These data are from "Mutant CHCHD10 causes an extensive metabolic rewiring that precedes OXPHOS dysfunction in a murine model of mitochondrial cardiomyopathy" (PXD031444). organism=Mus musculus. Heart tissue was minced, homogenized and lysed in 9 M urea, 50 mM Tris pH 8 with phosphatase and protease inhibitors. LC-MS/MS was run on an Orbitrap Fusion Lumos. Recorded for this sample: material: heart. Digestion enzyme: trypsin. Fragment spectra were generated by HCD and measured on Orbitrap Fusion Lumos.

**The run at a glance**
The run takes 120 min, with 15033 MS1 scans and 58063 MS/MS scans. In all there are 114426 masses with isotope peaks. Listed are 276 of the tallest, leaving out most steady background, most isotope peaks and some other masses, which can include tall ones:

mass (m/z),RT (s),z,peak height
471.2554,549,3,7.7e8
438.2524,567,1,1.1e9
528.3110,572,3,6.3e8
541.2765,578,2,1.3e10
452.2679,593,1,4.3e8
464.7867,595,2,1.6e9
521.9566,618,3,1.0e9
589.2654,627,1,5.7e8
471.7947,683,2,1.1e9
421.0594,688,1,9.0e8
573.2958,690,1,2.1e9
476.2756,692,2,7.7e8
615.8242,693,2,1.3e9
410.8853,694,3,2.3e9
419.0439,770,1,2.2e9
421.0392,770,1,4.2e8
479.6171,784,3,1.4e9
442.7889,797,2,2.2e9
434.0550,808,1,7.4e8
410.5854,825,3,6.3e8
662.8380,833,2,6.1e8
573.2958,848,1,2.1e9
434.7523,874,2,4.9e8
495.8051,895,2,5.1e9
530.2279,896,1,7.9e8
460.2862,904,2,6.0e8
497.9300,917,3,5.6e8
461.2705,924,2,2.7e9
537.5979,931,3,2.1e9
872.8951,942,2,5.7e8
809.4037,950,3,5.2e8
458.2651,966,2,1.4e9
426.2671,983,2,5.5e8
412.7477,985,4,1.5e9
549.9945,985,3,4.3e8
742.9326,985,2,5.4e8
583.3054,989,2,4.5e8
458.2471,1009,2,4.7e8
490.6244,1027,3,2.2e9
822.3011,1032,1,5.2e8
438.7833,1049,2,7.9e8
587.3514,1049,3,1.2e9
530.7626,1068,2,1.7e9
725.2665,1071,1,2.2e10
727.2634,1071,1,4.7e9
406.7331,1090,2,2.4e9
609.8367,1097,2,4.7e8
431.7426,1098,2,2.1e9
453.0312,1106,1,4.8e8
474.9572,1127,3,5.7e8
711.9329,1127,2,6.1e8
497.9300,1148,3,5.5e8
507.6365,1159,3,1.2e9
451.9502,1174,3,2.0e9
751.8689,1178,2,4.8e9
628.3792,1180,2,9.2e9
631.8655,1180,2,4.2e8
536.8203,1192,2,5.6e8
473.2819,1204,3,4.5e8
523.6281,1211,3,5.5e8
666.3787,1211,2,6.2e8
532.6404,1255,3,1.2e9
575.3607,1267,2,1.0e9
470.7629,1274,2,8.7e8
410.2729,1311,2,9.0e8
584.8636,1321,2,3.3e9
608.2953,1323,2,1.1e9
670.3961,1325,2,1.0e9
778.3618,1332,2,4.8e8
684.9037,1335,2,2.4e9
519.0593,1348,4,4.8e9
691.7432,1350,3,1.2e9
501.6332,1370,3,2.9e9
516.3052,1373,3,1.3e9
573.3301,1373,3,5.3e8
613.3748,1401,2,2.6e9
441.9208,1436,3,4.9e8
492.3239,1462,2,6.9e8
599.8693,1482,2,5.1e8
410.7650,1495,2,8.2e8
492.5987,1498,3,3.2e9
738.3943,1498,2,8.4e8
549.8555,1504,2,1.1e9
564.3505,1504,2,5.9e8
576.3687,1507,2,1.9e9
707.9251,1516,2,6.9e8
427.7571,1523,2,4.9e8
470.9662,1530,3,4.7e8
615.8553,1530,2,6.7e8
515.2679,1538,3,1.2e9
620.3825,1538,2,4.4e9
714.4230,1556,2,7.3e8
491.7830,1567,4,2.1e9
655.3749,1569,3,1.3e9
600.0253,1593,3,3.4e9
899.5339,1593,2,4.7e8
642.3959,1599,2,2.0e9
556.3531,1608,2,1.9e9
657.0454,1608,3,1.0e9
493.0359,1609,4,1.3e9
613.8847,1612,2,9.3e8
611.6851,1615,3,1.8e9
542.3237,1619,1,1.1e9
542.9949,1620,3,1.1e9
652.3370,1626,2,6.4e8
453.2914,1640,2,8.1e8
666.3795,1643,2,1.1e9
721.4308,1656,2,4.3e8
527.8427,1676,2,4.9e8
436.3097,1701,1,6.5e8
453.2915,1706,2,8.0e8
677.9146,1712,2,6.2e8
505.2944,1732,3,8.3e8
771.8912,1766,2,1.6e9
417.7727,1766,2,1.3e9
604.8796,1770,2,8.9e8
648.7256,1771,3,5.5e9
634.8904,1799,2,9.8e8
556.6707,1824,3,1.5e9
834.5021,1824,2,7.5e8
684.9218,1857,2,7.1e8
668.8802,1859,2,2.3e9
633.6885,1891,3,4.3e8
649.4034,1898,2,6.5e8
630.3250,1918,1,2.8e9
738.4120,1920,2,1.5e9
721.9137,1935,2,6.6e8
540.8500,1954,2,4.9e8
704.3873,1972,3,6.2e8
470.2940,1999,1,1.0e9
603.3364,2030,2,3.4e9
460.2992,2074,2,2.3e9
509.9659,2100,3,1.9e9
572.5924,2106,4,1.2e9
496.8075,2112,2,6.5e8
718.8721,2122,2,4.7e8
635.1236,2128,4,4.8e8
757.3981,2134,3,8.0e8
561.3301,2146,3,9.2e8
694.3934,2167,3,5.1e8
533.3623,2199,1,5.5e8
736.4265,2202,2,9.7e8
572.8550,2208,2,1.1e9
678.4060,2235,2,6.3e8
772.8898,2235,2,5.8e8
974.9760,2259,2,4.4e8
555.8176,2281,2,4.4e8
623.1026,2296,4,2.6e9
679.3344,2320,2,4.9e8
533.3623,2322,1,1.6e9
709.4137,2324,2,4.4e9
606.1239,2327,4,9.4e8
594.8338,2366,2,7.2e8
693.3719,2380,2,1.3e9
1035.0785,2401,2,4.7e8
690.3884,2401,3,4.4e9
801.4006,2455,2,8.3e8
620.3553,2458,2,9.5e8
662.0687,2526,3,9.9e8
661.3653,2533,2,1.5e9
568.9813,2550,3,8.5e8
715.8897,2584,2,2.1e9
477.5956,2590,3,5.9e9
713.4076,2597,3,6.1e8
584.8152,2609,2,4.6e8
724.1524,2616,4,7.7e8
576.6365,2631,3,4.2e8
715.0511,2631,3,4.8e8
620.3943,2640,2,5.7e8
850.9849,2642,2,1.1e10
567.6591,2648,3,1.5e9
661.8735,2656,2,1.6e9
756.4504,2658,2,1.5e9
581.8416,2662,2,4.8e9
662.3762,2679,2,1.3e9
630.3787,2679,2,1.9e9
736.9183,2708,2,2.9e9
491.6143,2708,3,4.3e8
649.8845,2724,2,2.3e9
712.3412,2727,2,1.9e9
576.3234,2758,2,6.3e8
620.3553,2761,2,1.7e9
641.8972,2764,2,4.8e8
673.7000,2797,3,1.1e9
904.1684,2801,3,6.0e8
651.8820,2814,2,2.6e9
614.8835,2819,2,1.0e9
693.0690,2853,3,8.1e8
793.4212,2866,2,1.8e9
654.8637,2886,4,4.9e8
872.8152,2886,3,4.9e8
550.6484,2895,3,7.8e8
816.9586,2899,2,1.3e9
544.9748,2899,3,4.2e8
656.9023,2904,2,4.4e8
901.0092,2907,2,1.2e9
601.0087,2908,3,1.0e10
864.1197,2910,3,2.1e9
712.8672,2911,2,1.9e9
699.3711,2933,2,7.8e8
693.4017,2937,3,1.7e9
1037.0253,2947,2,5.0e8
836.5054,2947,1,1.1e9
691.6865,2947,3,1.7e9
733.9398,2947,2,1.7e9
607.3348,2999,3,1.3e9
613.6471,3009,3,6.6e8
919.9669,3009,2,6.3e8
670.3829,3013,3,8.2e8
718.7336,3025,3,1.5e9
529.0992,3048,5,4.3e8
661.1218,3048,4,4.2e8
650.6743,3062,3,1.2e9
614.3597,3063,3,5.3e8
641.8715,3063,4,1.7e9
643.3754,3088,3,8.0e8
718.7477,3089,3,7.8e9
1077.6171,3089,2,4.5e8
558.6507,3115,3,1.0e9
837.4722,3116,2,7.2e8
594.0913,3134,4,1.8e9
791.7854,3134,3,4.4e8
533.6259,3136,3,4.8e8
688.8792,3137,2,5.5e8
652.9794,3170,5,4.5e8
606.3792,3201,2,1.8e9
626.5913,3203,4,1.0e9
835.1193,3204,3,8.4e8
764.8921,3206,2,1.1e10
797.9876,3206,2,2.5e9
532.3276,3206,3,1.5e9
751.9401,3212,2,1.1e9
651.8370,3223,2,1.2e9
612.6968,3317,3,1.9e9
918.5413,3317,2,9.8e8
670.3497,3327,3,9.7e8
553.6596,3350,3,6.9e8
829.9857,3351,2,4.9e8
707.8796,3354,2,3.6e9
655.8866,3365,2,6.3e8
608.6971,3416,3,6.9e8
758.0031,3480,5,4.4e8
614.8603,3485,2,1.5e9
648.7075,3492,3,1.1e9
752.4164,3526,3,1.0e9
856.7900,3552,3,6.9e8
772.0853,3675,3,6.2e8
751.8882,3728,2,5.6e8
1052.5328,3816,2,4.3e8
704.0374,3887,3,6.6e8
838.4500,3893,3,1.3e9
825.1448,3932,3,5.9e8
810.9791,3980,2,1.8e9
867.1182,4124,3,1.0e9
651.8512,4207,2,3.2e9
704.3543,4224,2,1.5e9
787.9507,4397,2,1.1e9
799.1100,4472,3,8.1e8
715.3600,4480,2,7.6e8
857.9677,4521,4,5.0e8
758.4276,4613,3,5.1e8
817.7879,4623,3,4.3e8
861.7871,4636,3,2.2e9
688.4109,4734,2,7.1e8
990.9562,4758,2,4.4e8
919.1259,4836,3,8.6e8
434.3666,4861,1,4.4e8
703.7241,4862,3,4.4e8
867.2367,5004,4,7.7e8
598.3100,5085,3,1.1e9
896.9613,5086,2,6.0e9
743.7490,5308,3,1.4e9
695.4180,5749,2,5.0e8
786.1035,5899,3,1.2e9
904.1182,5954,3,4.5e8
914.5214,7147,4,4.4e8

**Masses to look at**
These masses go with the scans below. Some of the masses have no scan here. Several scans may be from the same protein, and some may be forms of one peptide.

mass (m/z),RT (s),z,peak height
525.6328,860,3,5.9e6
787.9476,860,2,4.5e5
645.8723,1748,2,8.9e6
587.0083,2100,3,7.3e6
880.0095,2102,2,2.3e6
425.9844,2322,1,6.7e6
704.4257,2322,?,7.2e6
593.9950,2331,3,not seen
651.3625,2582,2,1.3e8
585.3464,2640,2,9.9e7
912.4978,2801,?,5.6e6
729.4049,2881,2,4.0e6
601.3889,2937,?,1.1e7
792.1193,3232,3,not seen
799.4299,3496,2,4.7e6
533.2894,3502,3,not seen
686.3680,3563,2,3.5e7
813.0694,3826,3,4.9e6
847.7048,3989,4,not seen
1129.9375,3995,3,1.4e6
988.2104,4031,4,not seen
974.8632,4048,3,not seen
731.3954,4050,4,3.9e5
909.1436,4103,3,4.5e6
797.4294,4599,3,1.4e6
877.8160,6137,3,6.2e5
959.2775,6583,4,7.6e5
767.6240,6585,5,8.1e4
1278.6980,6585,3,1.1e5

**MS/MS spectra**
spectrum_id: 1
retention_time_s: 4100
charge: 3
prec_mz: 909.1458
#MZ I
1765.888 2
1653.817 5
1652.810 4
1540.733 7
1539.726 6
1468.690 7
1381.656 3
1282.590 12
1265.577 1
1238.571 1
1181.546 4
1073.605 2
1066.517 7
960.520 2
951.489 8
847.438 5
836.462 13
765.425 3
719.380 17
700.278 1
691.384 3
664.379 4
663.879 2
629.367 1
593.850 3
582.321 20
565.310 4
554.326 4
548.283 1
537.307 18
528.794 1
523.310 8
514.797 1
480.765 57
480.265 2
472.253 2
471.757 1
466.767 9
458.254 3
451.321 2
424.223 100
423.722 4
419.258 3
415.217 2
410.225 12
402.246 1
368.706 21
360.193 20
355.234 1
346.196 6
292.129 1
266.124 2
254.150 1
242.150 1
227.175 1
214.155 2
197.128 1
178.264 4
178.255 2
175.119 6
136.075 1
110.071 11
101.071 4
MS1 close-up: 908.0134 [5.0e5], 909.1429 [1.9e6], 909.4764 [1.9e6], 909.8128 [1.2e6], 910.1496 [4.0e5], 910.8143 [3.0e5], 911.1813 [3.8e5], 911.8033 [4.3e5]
Putative peptide: [+304.2071]-GGYHQLIIASVTDDDATVYQVR [99%]
Marked peaks: y1+ at 175.12 | y3+ at 402.25 | y4+ at 565.31 | y5+ at 664.38 | y6+ at 765.43 | y7+ at 836.46 | y8+ at 951.49 | y9+ at 1066.52 | y10+ at 1181.55 | y11+ at 1282.59 | y12+ at 1381.66 | y13+ at 1468.69 | y14+ at 1539.73 | y15+ at 1652.81 | y16+ at 1765.89 | b2+ at 419.26 | b3+ at 582.32 | b4+ at 719.38 | b4++ at 360.19 | b5+ at 847.44 | b5++ at 424.22 | b6+ at 960.52 | b6++ at 480.77 | b7+ at 1073.61 | b7++ at 537.31 | b8++ at 593.85 | b9++ at 629.37 | y4-NH3+ at 548.28 | y7-NH3++ at 410.23 | b5-H2O++ at 415.22 | b6-H2O++ at 471.76 | b6-NH3++ at 472.25 | b7-NH3++ at 528.79 | b10-H2O++ at 663.88 | a3+ at 554.33 | a4+ at 691.38 | internal QL-CO at 214.16 | internal LI at 227.18 | internal QL at 242.15 | internal HQ at 266.12 | internal YQ at 292.13 | internal QLI at 355.23 | imm. Q at 101.07 | imm. H at 110.07 | imm. Y at 136.08 | y14+ isotope at 1540.73 | y15+ isotope at 1653.82

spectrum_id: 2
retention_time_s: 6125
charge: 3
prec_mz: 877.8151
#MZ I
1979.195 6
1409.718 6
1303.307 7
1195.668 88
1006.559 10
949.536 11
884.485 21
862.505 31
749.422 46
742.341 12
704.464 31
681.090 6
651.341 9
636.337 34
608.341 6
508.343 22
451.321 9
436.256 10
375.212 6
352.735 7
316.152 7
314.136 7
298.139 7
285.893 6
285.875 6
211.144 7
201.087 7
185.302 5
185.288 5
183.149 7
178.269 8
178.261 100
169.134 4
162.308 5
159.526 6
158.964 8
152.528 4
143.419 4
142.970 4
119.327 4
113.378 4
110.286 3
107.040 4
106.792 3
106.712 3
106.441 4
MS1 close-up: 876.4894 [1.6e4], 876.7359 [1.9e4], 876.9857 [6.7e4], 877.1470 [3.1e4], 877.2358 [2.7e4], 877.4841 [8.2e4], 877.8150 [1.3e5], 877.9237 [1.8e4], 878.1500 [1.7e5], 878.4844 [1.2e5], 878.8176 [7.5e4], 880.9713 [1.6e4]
Putative peptide: [+304.2071]-MAEILSGTETVPLTPVAQ[+0.9840]EALR [70%]
Marked peaks: y8+ at 884.49 | y11+ at 1195.67 | b1+ at 436.26 | b3+ at 636.34 | b4+ at 749.42 | b5+ at 862.51 | b6+ at 949.54 | b7+ at 1006.56 | a3+ at 608.34 | internal PL-CO at 183.15 | internal AE at 201.09 | internal PL at 211.14

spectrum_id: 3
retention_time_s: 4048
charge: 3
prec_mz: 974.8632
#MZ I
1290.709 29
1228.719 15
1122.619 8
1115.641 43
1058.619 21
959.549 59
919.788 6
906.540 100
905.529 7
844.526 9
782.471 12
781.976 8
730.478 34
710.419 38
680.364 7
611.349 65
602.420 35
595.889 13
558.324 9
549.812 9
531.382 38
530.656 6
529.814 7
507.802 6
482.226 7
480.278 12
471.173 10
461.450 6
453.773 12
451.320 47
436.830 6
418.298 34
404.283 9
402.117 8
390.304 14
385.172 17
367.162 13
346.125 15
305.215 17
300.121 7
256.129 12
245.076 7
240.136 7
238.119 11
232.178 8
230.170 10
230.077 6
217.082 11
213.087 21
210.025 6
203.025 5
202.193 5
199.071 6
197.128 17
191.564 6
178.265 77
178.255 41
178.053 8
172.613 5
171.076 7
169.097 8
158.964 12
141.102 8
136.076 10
Putative peptide: [+304.2071]-IIAQNDVGLSETSPASEPVVC[+57.0215]K[+304.2071] [99%]
Marked peaks: y1+ at 451.32 | y2+ at 611.35 | y3+ at 710.42 | y5+ at 906.54 | y5++ at 453.77 | y7+ at 1122.62 | y9+ at 1290.71 | b1+ at 418.30 | b2+ at 531.38 | b3+ at 602.42 | b4+ at 730.48 | b5+ at 844.53 | b6+ at 959.55 | b7+ at 1058.62 | b8+ at 1115.64 | b9+ at 1228.72 | y10-H2O++ at 680.36 | a1+ at 390.30 | internal PA-CO at 141.10 | internal PA at 169.10 | internal PV at 197.13 | internal SE-H2O at 199.07 | internal SE at 217.08 | internal ND at 230.08 | internal SPA-H2O at 238.12 | internal SPA at 256.13 | internal PASE at 385.17 | internal PASEP at 482.23 | intact tag at 305.22

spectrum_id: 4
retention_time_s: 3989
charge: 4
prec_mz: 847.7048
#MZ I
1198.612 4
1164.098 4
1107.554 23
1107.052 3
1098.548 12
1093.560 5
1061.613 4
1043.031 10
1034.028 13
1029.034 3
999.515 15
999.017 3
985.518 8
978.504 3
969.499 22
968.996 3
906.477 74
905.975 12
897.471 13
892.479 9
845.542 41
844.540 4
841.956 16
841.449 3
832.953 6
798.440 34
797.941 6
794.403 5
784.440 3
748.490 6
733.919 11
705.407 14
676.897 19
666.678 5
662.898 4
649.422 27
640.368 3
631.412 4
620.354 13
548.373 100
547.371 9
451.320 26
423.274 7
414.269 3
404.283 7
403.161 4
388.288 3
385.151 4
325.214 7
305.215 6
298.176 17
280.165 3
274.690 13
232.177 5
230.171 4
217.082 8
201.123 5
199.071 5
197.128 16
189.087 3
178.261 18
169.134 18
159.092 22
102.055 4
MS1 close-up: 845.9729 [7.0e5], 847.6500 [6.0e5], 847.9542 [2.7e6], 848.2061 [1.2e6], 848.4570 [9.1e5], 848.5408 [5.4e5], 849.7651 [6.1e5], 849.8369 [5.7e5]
Putative peptide: [+304.2071]-VK[+304.2071]C[+57.0215]ENLGGESEWSEISEPVTPK[+304.2071] [99%]
Marked peaks: y1+ at 451.32 | y2+ at 548.37 | y2++ at 274.69 | y3+ at 649.42 | y3++ at 325.21 | y4+ at 748.49 | y5+ at 845.54 | y5++ at 423.27 | y7+ at 1061.61 | b1+ at 404.28 | b5++ at 620.35 | b6++ at 676.90 | b7++ at 705.41 | b8++ at 733.92 | b9++ at 798.44 | b10++ at 841.96 | b11++ at 906.48 | b12++ at 999.52 | b13++ at 1043.03 | b14++ at 1107.55 | b15++ at 1164.10 | y3-H2O+ at 631.41 | y5-H2O++ at 414.27 | b10-H2O++ at 832.95 | b11-H2O++ at 897.47 | b13-H2O++ at 1034.03 | b14-H2O++ at 1098.55 | b16-H2O++ at 1198.61 | internal PV-CO at 169.13 | internal ES-CO at 189.09 | internal PV at 197.13 | internal ES-H2O at 199.07 | internal IS at 201.12 | internal ES at 217.08 | internal PVT-H2O at 280.17 | internal PVT at 298.18 | internal SEW-H2O at 385.15 | internal SEW at 403.16 | imm. E at 102.06 | imm. W at 159.09 | intact tag at 305.22

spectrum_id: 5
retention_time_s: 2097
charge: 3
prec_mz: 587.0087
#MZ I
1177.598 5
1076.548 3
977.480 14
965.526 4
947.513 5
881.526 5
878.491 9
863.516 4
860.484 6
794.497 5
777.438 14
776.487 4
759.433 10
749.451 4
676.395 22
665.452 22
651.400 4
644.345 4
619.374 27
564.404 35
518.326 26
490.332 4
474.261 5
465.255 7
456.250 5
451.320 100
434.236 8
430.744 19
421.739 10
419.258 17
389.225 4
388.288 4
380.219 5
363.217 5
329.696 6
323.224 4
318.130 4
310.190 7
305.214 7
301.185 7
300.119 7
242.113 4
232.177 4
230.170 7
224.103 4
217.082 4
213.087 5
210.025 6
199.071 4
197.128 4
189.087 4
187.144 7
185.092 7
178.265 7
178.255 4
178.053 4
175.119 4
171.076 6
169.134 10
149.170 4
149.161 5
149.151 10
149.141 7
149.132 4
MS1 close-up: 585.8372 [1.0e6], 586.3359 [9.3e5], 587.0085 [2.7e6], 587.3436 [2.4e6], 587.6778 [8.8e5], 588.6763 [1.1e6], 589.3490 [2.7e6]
Putative peptide: [+304.2071]-NVTGTTSETIK[+304.2071] [99%]
Marked peaks: y1+ at 451.32 | y2+ at 564.40 | y3+ at 665.45 | y4+ at 794.50 | y5+ at 881.53 | b1+ at 419.26 | b2+ at 518.33 | b3+ at 619.37 | b4+ at 676.40 | b5+ at 777.44 | b6+ at 878.49 | b7+ at 965.53 | y4-H2O+ at 776.49 | y5-H2O+ at 863.52 | b5-H2O+ at 759.43 | b6-H2O+ at 860.48 | b7-H2O+ at 947.51 | b8-H2O+ at 1076.55 | b9-H2O+ at 1177.60 | a2+ at 490.33 | a5+ at 749.45 | internal TS-H2O at 171.08 | internal TS at 189.09 | internal SE-H2O at 199.07 | internal SE at 217.08 | internal TSE-H2O at 300.12 | internal TSE at 318.13 | intact tag at 305.21

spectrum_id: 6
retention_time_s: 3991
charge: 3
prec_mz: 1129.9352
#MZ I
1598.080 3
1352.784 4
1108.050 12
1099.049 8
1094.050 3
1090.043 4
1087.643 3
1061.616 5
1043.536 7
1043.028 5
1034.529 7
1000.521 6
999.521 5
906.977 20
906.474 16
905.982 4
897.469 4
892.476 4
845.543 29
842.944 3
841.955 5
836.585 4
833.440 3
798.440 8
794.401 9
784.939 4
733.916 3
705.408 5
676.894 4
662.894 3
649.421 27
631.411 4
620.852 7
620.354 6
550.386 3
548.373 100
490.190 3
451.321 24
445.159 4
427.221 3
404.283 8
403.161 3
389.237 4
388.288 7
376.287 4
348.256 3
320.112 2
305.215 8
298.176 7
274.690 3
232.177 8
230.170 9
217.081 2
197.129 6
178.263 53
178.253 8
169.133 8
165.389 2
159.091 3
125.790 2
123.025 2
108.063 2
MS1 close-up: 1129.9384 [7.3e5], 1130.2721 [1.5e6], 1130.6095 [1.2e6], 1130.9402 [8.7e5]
The same neutral mass as scan 4, in a different charge state and at about the same time. Shared peaks include that scan's b12++, b13++, y1+, y2+, y2++, y3+, y5+ and y7+.
Putative peptide: [+304.2071]-VK[+304.2071]C[+57.0215]ENLGGESEWSEISEPVTPK[+304.2071] [99%]
Marked peaks: y1+ at 451.32 | y2+ at 548.37 | y2++ at 274.69 | y3+ at 649.42 | y5+ at 845.54 | y7+ at 1061.62 | b1+ at 404.28 | b2+ at 836.59 | b5++ at 620.35 | b6+ at 1352.78 | b6++ at 676.89 | b7++ at 705.41 | b8++ at 733.92 | b9++ at 798.44 | b10++ at 841.96 | b11++ at 906.47 | b12++ at 999.52 | b13++ at 1043.03 | y3-H2O+ at 631.41 | b10-NH3++ at 833.44 | b11-H2O++ at 897.47 | b14-NH3++ at 1099.05 | a1+ at 376.29 | internal PV-CO at 169.13 | internal PV at 197.13 | internal ES at 217.08 | internal PVT at 298.18 | internal SEW at 403.16 | internal ISEP at 427.22 | internal SEWS at 490.19 | imm. W at 159.09 | intact tag at 305.22 | b5++ isotope at 620.85 | b11++ isotope at 906.98 | b13++ isotope at 1043.54

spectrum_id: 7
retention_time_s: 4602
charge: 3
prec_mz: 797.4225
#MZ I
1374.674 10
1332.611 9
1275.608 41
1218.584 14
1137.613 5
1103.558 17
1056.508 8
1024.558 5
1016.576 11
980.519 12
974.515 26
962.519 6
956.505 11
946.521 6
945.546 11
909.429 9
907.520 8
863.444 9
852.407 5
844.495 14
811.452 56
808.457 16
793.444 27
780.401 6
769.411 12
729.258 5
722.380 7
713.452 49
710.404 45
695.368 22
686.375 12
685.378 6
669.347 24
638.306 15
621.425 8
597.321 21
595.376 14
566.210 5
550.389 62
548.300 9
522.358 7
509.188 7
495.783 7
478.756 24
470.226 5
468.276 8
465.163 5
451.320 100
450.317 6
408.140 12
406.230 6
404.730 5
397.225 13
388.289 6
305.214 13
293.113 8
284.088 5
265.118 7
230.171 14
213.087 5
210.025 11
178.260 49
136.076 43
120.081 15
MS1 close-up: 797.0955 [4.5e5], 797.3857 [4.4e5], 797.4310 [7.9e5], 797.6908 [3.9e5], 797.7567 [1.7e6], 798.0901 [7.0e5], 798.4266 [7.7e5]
Putative peptide: [+304.2071]-YEITYEDGVATMYVK[+304.2071] [99%]
Marked peaks: y1+ at 451.32 | y2+ at 550.39 | y3+ at 713.45 | y4+ at 844.50 | y5+ at 945.55 | y6+ at 1016.58 | b1+ at 468.28 | b2+ at 597.32 | b3+ at 710.40 | b4+ at 811.45 | b5+ at 974.52 | b6+ at 1103.56 | b7+ at 1218.58 | b8+ at 1275.61 | b9+ at 1374.67 | b4-H2O+ at 793.44 | b5-H2O+ at 956.51 | a5+ at 946.52 | internal TY at 265.12 | internal YE at 293.11 | internal YED at 408.14 | internal YEDG at 465.16 | internal TYED at 509.19 | imm. Y at 136.08 | intact tag at 305.21

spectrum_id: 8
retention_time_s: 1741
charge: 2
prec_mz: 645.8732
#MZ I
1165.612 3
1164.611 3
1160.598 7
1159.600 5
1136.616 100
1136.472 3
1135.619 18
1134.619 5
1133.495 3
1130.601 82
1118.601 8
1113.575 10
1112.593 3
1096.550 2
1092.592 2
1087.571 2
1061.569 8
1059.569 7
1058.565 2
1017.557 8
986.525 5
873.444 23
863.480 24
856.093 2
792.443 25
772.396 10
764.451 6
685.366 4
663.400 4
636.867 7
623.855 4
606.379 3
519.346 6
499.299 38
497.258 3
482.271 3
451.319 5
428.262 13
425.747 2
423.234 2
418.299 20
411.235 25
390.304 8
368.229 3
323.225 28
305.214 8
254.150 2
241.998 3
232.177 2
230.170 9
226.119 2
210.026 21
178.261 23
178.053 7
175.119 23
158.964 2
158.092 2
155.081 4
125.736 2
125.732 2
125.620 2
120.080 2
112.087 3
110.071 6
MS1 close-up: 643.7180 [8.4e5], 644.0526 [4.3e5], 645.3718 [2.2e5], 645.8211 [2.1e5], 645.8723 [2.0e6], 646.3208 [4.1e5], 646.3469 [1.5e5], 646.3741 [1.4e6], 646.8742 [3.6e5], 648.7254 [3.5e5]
Putative peptide: [+304.2071]-LTSGEAPGVR [99%]
Marked peaks: y1+ at 175.12 | y4+ at 428.26 | y5+ at 499.30 | y7+ at 685.37 | y8+ at 772.40 | y9+ at 873.44 | b1+ at 418.30 | b2+ at 519.35 | b3+ at 606.38 | b4+ at 663.40 | b5+ at 792.44 | b6+ at 863.48 | b8+ at 1017.56 | y1-NH3+ at 158.09 | y4-NH3+ at 411.24 | y5-NH3+ at 482.27 | a1+ at 390.30 | a5+ at 764.45 | p-H2O++ at 636.87 | internal APG at 226.12 | internal PGV at 254.15 | imm. R-NH3 at 112.09 | intact tag at 305.21

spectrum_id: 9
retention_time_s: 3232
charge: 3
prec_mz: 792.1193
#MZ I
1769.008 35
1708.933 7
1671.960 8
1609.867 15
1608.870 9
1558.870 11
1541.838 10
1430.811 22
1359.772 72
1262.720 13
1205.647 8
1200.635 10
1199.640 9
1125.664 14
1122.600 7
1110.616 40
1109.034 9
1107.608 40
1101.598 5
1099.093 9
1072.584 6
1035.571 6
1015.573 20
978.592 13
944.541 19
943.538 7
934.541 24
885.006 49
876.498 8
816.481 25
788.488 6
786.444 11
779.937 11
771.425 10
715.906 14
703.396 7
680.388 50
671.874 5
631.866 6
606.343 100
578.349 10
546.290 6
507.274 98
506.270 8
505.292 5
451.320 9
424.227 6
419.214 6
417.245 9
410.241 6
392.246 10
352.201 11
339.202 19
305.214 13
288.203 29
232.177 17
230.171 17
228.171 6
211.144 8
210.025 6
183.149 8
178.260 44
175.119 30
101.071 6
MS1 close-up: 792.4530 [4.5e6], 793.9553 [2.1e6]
Putative peptide: [+304.2071]-SDVPIQAPHFK[+304.2071]EELR [99%]
Marked peaks: y1+ at 175.12 | y2+ at 288.20 | y3+ at 417.25 | y4+ at 546.29 | y5+ at 978.59 | y6+ at 1125.66 | y7+ at 1262.72 | y7++ at 631.87 | y8+ at 1359.77 | y8++ at 680.39 | y9+ at 1430.81 | y9++ at 715.91 | y10+ at 1558.87 | y10++ at 779.94 | y11+ at 1671.96 | y12+ at 1769.01 | y12++ at 885.01 | y13++ at 934.54 | b1+ at 392.25 | b2+ at 507.27 | b3+ at 606.34 | b4+ at 703.40 | b5+ at 816.48 | b6+ at 944.54 | b7+ at 1015.57 | y8-NH3++ at 671.87 | y10-NH3+ at 1541.84 | y10-NH3++ at 771.43 | y12-NH3++ at 876.50 | b13-NH3++ at 1035.57 | a3+ at 578.35 | a5+ at 788.49 | p-NH3+++ at 786.44 | internal PI-CO at 183.15 | internal PI at 211.14 | internal PIQ at 339.20 | internal PIQA at 410.24 | internal PHFK[+304.2071]E at 943.54 | internal PHFK[+304.2071]EE at 1072.58 | imm. Q at 101.07 | intact tag at 305.21

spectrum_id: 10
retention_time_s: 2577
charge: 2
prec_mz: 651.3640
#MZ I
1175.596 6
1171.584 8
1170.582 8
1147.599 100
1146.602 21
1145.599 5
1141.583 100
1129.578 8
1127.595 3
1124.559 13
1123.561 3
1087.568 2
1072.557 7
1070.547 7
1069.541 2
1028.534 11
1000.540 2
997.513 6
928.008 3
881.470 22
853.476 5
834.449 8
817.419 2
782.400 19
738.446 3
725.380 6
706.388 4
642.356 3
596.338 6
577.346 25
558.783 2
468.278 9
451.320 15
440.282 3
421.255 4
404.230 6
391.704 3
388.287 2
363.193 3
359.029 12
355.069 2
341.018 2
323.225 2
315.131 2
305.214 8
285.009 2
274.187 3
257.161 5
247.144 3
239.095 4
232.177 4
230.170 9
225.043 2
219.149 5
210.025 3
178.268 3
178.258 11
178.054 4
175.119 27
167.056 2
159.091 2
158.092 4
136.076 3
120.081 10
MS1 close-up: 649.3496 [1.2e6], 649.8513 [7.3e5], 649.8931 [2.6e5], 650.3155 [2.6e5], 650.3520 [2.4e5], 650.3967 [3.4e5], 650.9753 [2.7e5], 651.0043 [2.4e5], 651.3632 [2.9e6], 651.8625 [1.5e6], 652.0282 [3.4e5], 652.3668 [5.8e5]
Putative peptide: [+304.2071]-YQEGVFVR [99%]
Marked peaks: y1+ at 175.12 | y2+ at 274.19 | y3+ at 421.26 | y5+ at 577.35 | y6+ at 706.39 | y7+ at 834.45 | b1+ at 468.28 | b2+ at 596.34 | b3+ at 725.38 | b4+ at 782.40 | b5+ at 881.47 | b6+ at 1028.53 | y1-NH3+ at 158.09 | y2-NH3+ at 257.16 | y3-NH3+ at 404.23 | y7-NH3+ at 817.42 | a1+ at 440.28 | a5+ at 853.48 | a6+ at 1000.54 | p-H2O++ at 642.36 | internal QEG at 315.13 | imm. F at 120.08 | imm. Y at 136.08 | intact tag at 305.21

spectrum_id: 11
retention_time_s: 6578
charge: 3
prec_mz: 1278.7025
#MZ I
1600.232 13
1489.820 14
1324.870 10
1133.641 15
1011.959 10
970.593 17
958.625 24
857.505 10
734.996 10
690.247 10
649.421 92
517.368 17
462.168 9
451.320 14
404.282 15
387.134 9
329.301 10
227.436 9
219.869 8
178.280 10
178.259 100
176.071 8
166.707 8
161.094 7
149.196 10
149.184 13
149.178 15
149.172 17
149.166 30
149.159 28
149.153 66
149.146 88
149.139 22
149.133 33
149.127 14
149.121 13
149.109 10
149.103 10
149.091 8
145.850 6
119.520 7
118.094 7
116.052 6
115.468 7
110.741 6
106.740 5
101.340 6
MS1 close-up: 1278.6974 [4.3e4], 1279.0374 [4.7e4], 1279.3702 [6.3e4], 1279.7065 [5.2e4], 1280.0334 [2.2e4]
Putative peptide: [+304.2071]-VLPENIYGIGEPC[+57.0215]ETSDAVLVSEVPLVPTK[+304.2071] [90%]
Marked peaks: y1+ at 451.32 | y3+ at 649.42 | y6+ at 958.63 | b1+ at 404.28 | b2+ at 517.37 | b5+ at 857.51 | b6+ at 970.59 | b7+ at 1133.64 | b11+ at 1489.82 | internal EPC[+57.0215] at 387.13

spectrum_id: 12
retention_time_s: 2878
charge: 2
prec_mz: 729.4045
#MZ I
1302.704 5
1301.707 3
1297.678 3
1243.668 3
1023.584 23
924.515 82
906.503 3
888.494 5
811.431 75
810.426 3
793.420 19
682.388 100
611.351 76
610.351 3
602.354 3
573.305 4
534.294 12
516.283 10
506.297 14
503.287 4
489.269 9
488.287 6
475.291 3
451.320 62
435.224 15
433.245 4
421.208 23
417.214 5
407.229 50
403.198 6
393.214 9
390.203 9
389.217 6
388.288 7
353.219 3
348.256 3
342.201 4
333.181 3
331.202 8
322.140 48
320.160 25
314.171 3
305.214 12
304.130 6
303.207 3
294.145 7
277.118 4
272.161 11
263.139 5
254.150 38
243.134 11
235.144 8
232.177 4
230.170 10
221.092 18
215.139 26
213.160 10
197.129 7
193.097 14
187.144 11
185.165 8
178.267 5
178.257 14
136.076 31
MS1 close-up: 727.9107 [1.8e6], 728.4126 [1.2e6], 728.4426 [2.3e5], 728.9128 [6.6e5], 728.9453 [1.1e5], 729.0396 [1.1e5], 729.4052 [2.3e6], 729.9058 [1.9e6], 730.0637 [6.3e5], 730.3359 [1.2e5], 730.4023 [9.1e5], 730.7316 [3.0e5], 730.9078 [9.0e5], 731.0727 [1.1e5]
Putative peptide: LTGYVLEAC[+57.0215]K[+304.2071] [99%]
Marked peaks: y1+ at 451.32 | y2+ at 611.35 | y3+ at 682.39 | y4+ at 811.43 | y5+ at 924.52 | y6+ at 1023.58 | y8+ at 1243.67 | b2+ at 215.14 | b3+ at 272.16 | b4+ at 435.22 | b5+ at 534.29 | y4-H2O+ at 793.42 | y5-H2O+ at 906.50 | y6-H2O++ at 503.29 | b2-H2O+ at 197.13 | b3-H2O+ at 254.15 | b4-H2O+ at 417.21 | b5-H2O+ at 516.28 | a2+ at 187.14 | a4+ at 407.23 | a5+ at 506.30 | internal VL-CO at 185.17 | internal GY-CO at 193.10 | internal VL at 213.16 | internal GY at 221.09 | internal YV-CO at 235.14 | internal LE at 243.13 | internal YV at 263.14 | internal TGY-H2O at 304.13 | internal LEA at 314.17 | internal GYV at 320.16 | internal TGY at 322.14 | internal VLE at 342.20 | internal TGYV at 421.21 | internal GYVL at 433.25 | imm. Y at 136.08 | intact tag at 305.21

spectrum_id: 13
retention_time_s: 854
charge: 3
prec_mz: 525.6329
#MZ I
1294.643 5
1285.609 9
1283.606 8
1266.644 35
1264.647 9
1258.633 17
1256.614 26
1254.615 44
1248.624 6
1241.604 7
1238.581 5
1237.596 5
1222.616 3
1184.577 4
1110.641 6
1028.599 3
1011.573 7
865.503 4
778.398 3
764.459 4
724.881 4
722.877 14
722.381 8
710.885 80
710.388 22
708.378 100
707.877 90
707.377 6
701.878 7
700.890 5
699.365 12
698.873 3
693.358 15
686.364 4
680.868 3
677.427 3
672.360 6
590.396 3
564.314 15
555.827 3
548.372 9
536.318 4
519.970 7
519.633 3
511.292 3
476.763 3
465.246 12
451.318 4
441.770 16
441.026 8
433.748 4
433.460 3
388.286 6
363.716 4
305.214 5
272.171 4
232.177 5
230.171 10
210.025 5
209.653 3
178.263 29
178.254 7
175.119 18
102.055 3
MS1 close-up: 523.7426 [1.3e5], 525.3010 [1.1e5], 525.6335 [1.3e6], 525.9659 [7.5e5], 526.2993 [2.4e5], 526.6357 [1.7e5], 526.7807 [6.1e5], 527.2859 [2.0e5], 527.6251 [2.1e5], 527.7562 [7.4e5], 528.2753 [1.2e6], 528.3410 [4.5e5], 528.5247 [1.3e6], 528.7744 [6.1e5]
Putative peptide: [+304.2071]-C[+57.0215]VETSSK[+304.2071]R [90%]
Marked peaks: y1+ at 175.12 | y5++ at 441.77 | y6+ at 1011.57 | y7+ at 1110.64 | y7++ at 555.83 | b1+ at 465.25 | b2+ at 564.31 | b3+ at 693.36 | b7++ at 700.89 | y2-NH3+ at 590.40 | y3-NH3+ at 677.43 | y4-NH3+ at 764.46 | y5-NH3+ at 865.50 | a2+ at 536.32 | p-H2O+++ at 519.63 | imm. E at 102.06 | intact tag at 305.21

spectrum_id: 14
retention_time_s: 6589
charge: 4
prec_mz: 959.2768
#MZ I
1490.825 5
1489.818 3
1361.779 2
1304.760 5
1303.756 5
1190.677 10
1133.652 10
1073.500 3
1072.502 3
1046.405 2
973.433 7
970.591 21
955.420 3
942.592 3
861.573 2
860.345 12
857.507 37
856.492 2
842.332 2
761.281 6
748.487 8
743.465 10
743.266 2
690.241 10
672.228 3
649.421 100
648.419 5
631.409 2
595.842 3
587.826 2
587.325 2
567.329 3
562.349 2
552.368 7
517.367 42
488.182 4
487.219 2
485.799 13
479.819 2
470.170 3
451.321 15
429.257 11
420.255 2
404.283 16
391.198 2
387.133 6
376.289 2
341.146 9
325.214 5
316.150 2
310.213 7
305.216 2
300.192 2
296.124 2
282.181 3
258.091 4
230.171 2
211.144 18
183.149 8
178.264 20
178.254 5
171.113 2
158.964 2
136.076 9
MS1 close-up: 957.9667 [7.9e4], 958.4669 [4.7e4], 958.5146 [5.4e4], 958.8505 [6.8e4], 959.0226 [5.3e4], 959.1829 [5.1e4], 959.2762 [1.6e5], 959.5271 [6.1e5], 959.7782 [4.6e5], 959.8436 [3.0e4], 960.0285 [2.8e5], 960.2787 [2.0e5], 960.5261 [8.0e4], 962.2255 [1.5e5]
The same neutral mass as scan 11, in a different charge state and at about the same time. The peaks in common include that scan's b1+, b2+, b5+, b6+, b7+, b11+, y1+ and y3+.
Putative peptide: [+304.2071]-VLPENIYGIGEPC[+57.0215]ETSDAVLVSEVPLVPTK[+304.2071] [99%]
Marked peaks: y1+ at 451.32 | y2+ at 552.37 | y3+ at 649.42 | y3++ at 325.21 | y4+ at 748.49 | y5+ at 861.57 | y6++ at 479.82 | b1+ at 404.28 | b2+ at 517.37 | b4+ at 743.47 | b5+ at 857.51 | b6+ at 970.59 | b7+ at 1133.65 | b8+ at 1190.68 | b9+ at 1303.76 | b11+ at 1489.82 | y3-H2O+ at 631.41 | a1+ at 376.29 | a6+ at 942.59 | internal GI at 171.11 | internal LP-CO at 183.15 | internal LP at 211.14 | internal PC[+57.0215] at 258.09 | internal LVS-H2O at 282.18 | internal LVS at 300.19 | internal VPL at 310.21 | internal VSE at 316.15 | internal PEN at 341.15 | internal EPC[+57.0215] at 387.13 | internal NIY at 391.20 | internal PC[+57.0215]ET at 488.18 | internal PC[+57.0215]ETSD at 690.24 | imm. Y at 136.08 | intact tag at 305.22 | b9+ isotope at 1304.76 | b11+ isotope at 1490.83

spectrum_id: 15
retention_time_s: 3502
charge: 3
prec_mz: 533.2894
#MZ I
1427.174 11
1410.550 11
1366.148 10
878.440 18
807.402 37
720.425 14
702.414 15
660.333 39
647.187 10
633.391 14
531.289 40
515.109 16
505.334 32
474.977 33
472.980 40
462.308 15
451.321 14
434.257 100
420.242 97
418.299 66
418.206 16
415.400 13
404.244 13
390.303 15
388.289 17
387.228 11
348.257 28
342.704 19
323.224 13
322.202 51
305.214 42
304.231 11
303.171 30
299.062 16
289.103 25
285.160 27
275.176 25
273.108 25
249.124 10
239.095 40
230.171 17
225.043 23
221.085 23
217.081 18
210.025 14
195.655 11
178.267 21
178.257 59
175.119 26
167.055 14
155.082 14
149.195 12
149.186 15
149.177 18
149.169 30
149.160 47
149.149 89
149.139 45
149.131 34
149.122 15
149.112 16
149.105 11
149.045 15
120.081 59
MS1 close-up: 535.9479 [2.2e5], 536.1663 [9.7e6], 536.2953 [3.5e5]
Putative peptide: [+304.2071]-INTSAFELNER [99%]
Marked peaks: y1+ at 175.12 | y3+ at 418.21 | y4+ at 531.29 | y5+ at 660.33 | y6+ at 807.40 | y7+ at 878.44 | b1+ at 418.30 | b3+ at 633.39 | b4+ at 720.43 | b4-H2O+ at 702.41 | a1+ at 390.30 | imm. F at 120.08 | intact tag at 305.21

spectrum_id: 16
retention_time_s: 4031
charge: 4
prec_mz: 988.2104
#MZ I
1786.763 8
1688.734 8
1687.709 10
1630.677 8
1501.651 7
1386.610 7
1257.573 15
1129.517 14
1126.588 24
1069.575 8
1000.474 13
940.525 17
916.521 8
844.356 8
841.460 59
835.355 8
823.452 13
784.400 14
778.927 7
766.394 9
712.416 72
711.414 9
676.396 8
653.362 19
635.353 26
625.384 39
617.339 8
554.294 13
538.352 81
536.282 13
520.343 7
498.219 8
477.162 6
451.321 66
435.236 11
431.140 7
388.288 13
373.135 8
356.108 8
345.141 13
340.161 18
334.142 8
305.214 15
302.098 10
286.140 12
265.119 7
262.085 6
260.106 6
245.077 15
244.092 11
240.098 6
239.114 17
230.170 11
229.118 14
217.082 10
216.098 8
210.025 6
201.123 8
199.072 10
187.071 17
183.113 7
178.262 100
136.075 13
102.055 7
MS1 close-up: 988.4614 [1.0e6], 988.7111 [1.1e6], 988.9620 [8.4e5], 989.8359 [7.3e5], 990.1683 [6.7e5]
Putative peptide: THTLTVMTDEQEDEGVYTC[+57.0215]VATNEVGEVESSSK[+304.2071] [99%]
Marked peaks: y1+ at 451.32 | y2+ at 538.35 | y3+ at 625.38 | y4+ at 712.42 | y5+ at 841.46 | y6+ at 940.53 | y7+ at 1069.58 | y8+ at 1126.59 | b2+ at 239.11 | b3+ at 340.16 | b5+ at 554.29 | b6+ at 653.36 | b7+ at 784.40 | b9+ at 1000.47 | b10+ at 1129.52 | b11+ at 1257.57 | b12+ at 1386.61 | b13+ at 1501.65 | b14+ at 1630.68 | b15+ at 1687.71 | b15++ at 844.36 | b16+ at 1786.76 | y2-H2O+ at 520.34 | y5-H2O+ at 823.45 | b4-H2O+ at 435.24 | b5-H2O+ at 536.28 | b6-H2O+ at 635.35 | b7-H2O+ at 766.39 | b15-H2O++ at 835.36 | internal TV-H2O at 183.11 | internal EG at 187.07 | internal TD-H2O at 199.07 | internal TV at 201.12 | internal TN at 216.10 | internal TD at 217.08 | internal EV at 229.12 | internal NE at 244.09 | internal DE at 245.08 | internal C[+57.0215]V at 260.11 | internal TC[+57.0215] at 262.09 | internal YT at 265.12 | internal EGV at 286.14 | internal DEG at 302.10 | internal TNE at 345.14 | internal DEQ at 373.14 | internal EDEG at 431.14 | internal MTDE at 477.16 | imm. E at 102.06 | imm. Y at 136.08 | intact tag at 305.21

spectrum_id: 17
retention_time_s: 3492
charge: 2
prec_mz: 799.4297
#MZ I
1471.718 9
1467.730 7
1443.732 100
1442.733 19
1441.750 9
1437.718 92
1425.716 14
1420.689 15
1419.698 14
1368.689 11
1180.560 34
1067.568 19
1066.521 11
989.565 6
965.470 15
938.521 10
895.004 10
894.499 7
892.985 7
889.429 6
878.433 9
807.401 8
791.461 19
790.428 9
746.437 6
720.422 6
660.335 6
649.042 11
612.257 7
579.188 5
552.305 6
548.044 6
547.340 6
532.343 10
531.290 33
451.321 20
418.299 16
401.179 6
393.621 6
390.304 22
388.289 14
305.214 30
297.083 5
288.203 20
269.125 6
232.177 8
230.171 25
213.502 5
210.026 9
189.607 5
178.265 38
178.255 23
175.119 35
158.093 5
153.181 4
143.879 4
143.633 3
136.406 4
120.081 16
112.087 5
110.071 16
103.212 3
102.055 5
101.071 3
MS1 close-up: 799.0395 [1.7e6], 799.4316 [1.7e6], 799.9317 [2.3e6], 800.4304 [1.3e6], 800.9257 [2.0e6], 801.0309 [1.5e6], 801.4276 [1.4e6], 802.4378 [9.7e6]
Same neutral mass as scan 15, in a different charge state and at about the same time. Recurring here: scan 15's b1+, b4+, y1+, y4+, y5+, y6+ and y7+.
Putative peptide: [+304.2071]-INTSAFELNER [99%]
Marked peaks: y1+ at 175.12 | y4+ at 531.29 | y5+ at 660.34 | y6+ at 807.40 | y7+ at 878.43 | y8+ at 965.47 | y9+ at 1066.52 | y10+ at 1180.56 | b1+ at 418.30 | b2+ at 532.34 | b4+ at 720.42 | b5+ at 791.46 | b6+ at 938.52 | b7+ at 1067.57 | y1-NH3+ at 158.09 | y3-NH3+ at 401.18 | a1+ at 390.30 | p-H2O++ at 790.43 | imm. E at 102.06 | imm. R-NH3 at 112.09 | imm. F at 120.08 | intact tag at 305.21

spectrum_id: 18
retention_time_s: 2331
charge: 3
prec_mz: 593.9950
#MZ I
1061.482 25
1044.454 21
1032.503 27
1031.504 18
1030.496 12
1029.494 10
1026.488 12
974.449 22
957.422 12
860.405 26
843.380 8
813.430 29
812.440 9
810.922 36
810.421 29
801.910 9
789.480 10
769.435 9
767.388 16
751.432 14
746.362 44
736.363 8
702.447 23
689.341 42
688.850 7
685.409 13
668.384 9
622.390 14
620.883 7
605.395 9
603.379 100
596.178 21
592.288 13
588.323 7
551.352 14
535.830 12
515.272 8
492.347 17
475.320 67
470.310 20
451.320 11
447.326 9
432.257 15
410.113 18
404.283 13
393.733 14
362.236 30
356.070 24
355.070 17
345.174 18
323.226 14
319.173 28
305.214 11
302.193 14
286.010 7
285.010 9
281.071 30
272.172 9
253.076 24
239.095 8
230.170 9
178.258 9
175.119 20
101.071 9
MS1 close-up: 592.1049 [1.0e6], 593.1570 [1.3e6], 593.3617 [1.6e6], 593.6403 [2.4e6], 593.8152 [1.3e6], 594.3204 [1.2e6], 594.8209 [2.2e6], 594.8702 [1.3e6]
Putative peptide: [+304.2071]-VFAENETGLSRPR [90%]
Marked peaks: y1+ at 175.12 | y2+ at 272.17 | y6+ at 685.41 | y7++ at 393.73 | y9++ at 515.27 | y12++ at 688.85 | b1+ at 404.28 | b2+ at 551.35 | b3+ at 622.39 | b4+ at 751.43 | y6-NH3+ at 668.38 | y7-NH3+ at 769.44 | p-NH3+++ at 588.32 | intact tag at 305.21

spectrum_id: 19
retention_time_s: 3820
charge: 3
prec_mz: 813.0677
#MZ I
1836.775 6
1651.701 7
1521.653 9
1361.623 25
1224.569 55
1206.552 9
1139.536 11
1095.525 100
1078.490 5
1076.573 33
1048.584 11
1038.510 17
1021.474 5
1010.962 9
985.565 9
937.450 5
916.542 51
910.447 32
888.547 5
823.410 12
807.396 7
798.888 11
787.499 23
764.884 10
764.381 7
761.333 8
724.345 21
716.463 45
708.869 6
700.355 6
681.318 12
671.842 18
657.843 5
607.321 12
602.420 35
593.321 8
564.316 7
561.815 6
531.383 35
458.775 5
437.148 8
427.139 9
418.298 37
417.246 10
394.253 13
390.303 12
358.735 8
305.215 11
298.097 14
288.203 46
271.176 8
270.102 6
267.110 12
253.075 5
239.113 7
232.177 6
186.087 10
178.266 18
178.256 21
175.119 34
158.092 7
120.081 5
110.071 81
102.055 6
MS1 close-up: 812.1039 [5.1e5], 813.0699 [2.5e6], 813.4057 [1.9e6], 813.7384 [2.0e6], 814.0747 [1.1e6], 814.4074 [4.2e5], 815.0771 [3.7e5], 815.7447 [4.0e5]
Putative peptide: [+304.2071]-LLANAEC[+57.0215]HEGQSVC[+57.0215]FEIR [99%]
Marked peaks: y1+ at 175.12 | y2+ at 288.20 | y3+ at 417.25 | y4+ at 564.32 | y5+ at 724.35 | y6+ at 823.41 | y7+ at 910.45 | y8+ at 1038.51 | y9+ at 1095.53 | y10+ at 1224.57 | y11+ at 1361.62 | y11++ at 681.32 | y12+ at 1521.65 | y12++ at 761.33 | b1+ at 418.30 | b2+ at 531.38 | b3+ at 602.42 | b4+ at 716.46 | b5+ at 787.50 | b6+ at 916.54 | b7+ at 1076.57 | b8++ at 607.32 | b9++ at 671.84 | b10++ at 700.36 | b11++ at 764.38 | b14++ at 937.45 | y1-NH3+ at 158.09 | y2-NH3+ at 271.18 | y8-NH3+ at 1021.47 | y9-NH3+ at 1078.49 | y10-H2O+ at 1206.55 | b12-H2O++ at 798.89 | a1+ at 390.30 | a6+ at 888.55 | a7+ at 1048.58 | p-NH3+++ at 807.40 | internal AN at 186.09 | internal HE-CO at 239.11 | internal HE at 267.11 | internal C[+57.0215]H-CO at 270.10 | internal C[+57.0215]H at 298.10 | internal EC[+57.0215]H at 427.14 | internal C[+57.0215]FE at 437.15 | imm. E at 102.06 | imm. H at 110.07 | imm. F at 120.08 | intact tag at 305.22 | b11++ isotope at 764.88

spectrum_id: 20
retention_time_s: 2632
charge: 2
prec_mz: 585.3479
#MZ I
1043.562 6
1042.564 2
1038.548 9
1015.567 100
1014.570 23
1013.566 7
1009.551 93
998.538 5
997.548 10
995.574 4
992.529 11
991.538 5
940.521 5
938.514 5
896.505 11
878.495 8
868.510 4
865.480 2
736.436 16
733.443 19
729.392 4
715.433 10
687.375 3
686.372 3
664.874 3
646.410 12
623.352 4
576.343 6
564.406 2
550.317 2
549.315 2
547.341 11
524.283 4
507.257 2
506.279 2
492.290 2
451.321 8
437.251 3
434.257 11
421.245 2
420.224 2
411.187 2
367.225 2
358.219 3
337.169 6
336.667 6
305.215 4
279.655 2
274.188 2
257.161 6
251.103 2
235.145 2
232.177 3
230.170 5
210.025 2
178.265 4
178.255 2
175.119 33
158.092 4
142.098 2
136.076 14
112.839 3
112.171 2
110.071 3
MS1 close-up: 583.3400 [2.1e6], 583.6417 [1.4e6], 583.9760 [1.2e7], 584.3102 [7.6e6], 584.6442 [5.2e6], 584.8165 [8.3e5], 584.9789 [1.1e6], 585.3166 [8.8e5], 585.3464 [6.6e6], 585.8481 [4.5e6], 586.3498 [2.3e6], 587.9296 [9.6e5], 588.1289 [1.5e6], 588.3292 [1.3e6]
Putative peptide: [+304.2071]-EIVSYVR [95%]
Marked peaks: y1+ at 175.12 | y2+ at 274.19 | y3+ at 437.25 | y4+ at 524.28 | y5+ at 623.35 | y6+ at 736.44 | b1+ at 434.26 | b2+ at 547.34 | b3+ at 646.41 | b4+ at 733.44 | b5+ at 896.51 | b6+ at 995.57 | y1-NH3+ at 158.09 | y2-NH3+ at 257.16 | y3-NH3+ at 420.22 | y4-NH3+ at 507.26 | b4-H2O+ at 715.43 | b5-H2O+ at 878.50 | a5+ at 868.51 | p-H2O++ at 576.34 | imm. Y at 136.08 | intact tag at 305.22

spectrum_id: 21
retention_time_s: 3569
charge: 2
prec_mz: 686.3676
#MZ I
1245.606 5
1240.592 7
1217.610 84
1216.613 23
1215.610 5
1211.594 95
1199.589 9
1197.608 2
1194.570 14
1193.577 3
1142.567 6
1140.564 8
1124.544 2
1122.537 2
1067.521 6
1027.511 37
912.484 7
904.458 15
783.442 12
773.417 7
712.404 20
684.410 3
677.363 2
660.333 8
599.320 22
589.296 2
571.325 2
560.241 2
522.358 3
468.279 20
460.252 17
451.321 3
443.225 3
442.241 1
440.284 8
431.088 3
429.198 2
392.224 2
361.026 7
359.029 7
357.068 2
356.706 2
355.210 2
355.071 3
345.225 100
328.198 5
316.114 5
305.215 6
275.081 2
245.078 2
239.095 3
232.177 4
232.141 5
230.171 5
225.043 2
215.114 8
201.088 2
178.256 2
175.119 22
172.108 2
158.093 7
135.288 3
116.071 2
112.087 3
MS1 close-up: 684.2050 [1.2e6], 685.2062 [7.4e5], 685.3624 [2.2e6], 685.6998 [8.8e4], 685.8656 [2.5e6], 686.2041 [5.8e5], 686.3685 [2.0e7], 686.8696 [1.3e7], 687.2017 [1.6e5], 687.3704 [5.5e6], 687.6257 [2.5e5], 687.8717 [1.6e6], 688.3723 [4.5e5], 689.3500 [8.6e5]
Putative peptide: [+304.2071]-YMIAEDLGR [99%]
Marked peaks: y1+ at 175.12 | y2+ at 232.14 | y3+ at 345.23 | y4+ at 460.25 | y5+ at 589.30 | y6+ at 660.33 | y7+ at 773.42 | y8+ at 904.46 | b1+ at 468.28 | b2+ at 599.32 | b3+ at 712.40 | b4+ at 783.44 | b5+ at 912.48 | b6+ at 1027.51 | b8+ at 1197.61 | y1-NH3+ at 158.09 | y2-NH3+ at 215.11 | y3-NH3+ at 328.20 | y4-H2O+ at 442.24 | y4-NH3+ at 443.23 | a1+ at 440.28 | a2+ at 571.33 | a3+ at 684.41 | p-H2O++ at 677.36 | internal AE at 201.09 | internal ED at 245.08 | internal AED at 316.11 | internal IAED at 429.20 | imm. R-NH3 at 112.09 | intact tag at 305.22

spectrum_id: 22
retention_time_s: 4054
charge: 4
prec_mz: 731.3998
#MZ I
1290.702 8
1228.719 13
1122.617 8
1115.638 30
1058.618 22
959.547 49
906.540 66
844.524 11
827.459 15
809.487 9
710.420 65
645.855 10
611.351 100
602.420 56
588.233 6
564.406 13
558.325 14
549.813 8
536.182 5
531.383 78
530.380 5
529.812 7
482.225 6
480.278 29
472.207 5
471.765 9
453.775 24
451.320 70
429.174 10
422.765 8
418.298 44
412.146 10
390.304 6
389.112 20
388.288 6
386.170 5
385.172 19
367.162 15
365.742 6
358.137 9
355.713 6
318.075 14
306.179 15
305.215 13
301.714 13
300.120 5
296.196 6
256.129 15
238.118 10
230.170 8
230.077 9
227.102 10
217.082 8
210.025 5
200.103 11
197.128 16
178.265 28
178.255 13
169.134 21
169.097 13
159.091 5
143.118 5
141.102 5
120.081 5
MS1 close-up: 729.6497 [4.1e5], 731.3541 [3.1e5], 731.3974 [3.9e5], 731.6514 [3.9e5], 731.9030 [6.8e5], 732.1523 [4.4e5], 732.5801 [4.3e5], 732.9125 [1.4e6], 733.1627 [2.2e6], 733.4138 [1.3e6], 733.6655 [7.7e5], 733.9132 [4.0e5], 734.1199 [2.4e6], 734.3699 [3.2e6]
The same neutral mass as scan 3, at another charge and at about the same time. Shared peaks include that scan's b9+, y1+, y2+, y3+, y5+, y5++, y7+ and y9+.
Putative peptide: [+304.2071]-IIAQNDVGLSETSPASEPVVC[+57.0215]K[+304.2071] [99%]
Marked peaks: y1+ at 451.32 | y2+ at 611.35 | y2++ at 306.18 | y3+ at 710.42 | y3++ at 355.71 | y4+ at 809.49 | y5+ at 906.54 | y5++ at 453.78 | y7+ at 1122.62 | y9+ at 1290.70 | y9++ at 645.86 | b1+ at 418.30 | b2+ at 531.38 | b3+ at 602.42 | b5+ at 844.52 | b6+ at 959.55 | b7+ at 1058.62 | b8+ at 1115.64 | b9+ at 1228.72 | a1+ at 390.30 | internal PA-CO at 141.10 | internal PA at 169.10 | internal PV-CO at 169.13 | internal PV at 197.13 | internal AQ at 200.10 | internal SE at 217.08 | internal EP at 227.10 | internal ND at 230.08 | internal SPA-H2O at 238.12 | internal SPA at 256.13 | internal PVV at 296.20 | internal QND at 358.14 | internal PASE at 385.17 | internal NDVG at 386.17 | internal AQND at 429.17 | internal PASEP at 482.23 | intact tag at 305.22

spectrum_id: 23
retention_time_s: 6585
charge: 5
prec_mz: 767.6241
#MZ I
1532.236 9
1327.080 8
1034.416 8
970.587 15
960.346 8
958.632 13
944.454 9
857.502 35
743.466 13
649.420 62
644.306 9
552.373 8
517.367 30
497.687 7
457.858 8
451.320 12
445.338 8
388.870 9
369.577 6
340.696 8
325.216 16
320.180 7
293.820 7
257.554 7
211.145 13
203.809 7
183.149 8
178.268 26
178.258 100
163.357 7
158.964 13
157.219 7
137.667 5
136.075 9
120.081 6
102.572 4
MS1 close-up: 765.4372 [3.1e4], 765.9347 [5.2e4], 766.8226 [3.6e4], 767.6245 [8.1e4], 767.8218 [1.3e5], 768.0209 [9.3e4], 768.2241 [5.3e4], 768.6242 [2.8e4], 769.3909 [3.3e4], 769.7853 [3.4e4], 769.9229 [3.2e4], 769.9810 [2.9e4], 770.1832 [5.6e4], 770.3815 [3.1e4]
Same neutral mass as scan 11, in a different charge state and at about the same time. Shared peaks include that scan's b2+, b5+, b6+, y1+, y3+ and y6+.
Putative peptide: [+304.2071]-VLPENIYGIGEPC[+57.0215]ETSDAVLVSEVPLVPTK[+304.2071] [90%]
Marked peaks: y1+ at 451.32 | y2+ at 552.37 | y3+ at 649.42 | y3++ at 325.22 | y6+ at 958.63 | b2+ at 517.37 | b4+ at 743.47 | b5+ at 857.50 | b6+ at 970.59 | internal LP-CO at 183.15 | internal LP at 211.15 | imm. Y at 136.08

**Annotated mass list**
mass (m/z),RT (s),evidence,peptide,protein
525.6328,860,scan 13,[+304.2071]-C[+57.0215]VETSSK[+304.2071]R,Ttn
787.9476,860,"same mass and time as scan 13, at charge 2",[+304.2071]-C[+57.0215]VETSSK[+304.2071]R,Ttn
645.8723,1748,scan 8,[+304.2071]-LTSGEAPGVR,Ttn
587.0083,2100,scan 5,[+304.2071]-NVTGTTSETIK[+304.2071],Ttn
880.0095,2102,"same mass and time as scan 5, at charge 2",[+304.2071]-NVTGTTSETIK[+304.2071],Ttn
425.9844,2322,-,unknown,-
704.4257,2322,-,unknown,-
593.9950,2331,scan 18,[+304.2071]-VFAENETGLSRPR,Ttn
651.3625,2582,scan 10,[+304.2071]-YQEGVFVR,Ttn
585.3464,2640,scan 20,[+304.2071]-EIVSYVR,Ttn (or a close relative)
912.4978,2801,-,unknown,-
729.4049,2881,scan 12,LTGYVLEAC[+57.0215]K[+304.2071],Ttn
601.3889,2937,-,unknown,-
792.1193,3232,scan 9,[+304.2071]-SDVPIQAPHFK[+304.2071]EELR,Ttn
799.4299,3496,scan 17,[+304.2071]-INTSAFELNER,Ttn
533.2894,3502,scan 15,[+304.2071]-INTSAFELNER,Ttn
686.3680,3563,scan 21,[+304.2071]-YMIAEDLGR,Ttn
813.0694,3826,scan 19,[+304.2071]-LLANAEC[+57.0215]HEGQSVC[+57.0215]FEIR,Ttn
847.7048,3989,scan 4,[+304.2071]-VK[+304.2071]C[+57.0215]ENLGGESEWSEISEPVTPK[+304.2071],Ttn
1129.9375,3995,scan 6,[+304.2071]-VK[+304.2071]C[+57.0215]ENLGGESEWSEISEPVTPK[+304.2071],Ttn
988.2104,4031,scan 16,THTLTVMTDEQEDEGVYTC[+57.0215]VATNEVGEVESSSK[+304.2071],Ttn
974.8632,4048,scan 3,[+304.2071]-IIAQNDVGLSETSPASEPVVC[+57.0215]K[+304.2071],Ttn
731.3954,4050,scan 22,[+304.2071]-IIAQNDVGLSETSPASEPVVC[+57.0215]K[+304.2071],Ttn
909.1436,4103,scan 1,[+304.2071]-GGYHQLIIASVTDDDATVYQVR,Ttn
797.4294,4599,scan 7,[+304.2071]-YEITYEDGVATMYVK[+304.2071],Ttn
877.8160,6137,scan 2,[+304.2071]-MAEILSGTETVPLTPVAQ[+0.9840]EALR (uncertain),"Ttn, if the peptide is right"
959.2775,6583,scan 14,[+304.2071]-VLPENIYGIGEPC[+57.0215]ETSDAVLVSEVPLVPTK[+304.2071],Ttn
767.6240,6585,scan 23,[+304.2071]-VLPENIYGIGEPC[+57.0215]ETSDAVLVSEVPLVPTK[+304.2071],Ttn
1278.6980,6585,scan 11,[+304.2071]-VLPENIYGIGEPC[+57.0215]ETSDAVLVSEVPLVPTK[+304.2071],Ttn

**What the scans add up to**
- Scans 1, 3, 4, 5, 6, 7, 8, 9, 10, 11, 12, 13, 14, 15, 16, 17, 18, 19, 20, 21, 22 and 23: 17 peptides of Titin (Ttn, A2ASS6). These scans cover residues 31400-31429, 31455-31464, 31604-31614, 31931-31938, 32193-32214, 32294-32306, 32316-32325, 32376-32408, 32688-32724, 32771-32792, 33040-33048, 33057-33064, 33125-33142, 33404-33418 and 33588-33605 of its 35213 residues. 1 of the peptides could also come from a close relative. Scan 2 may belong here too.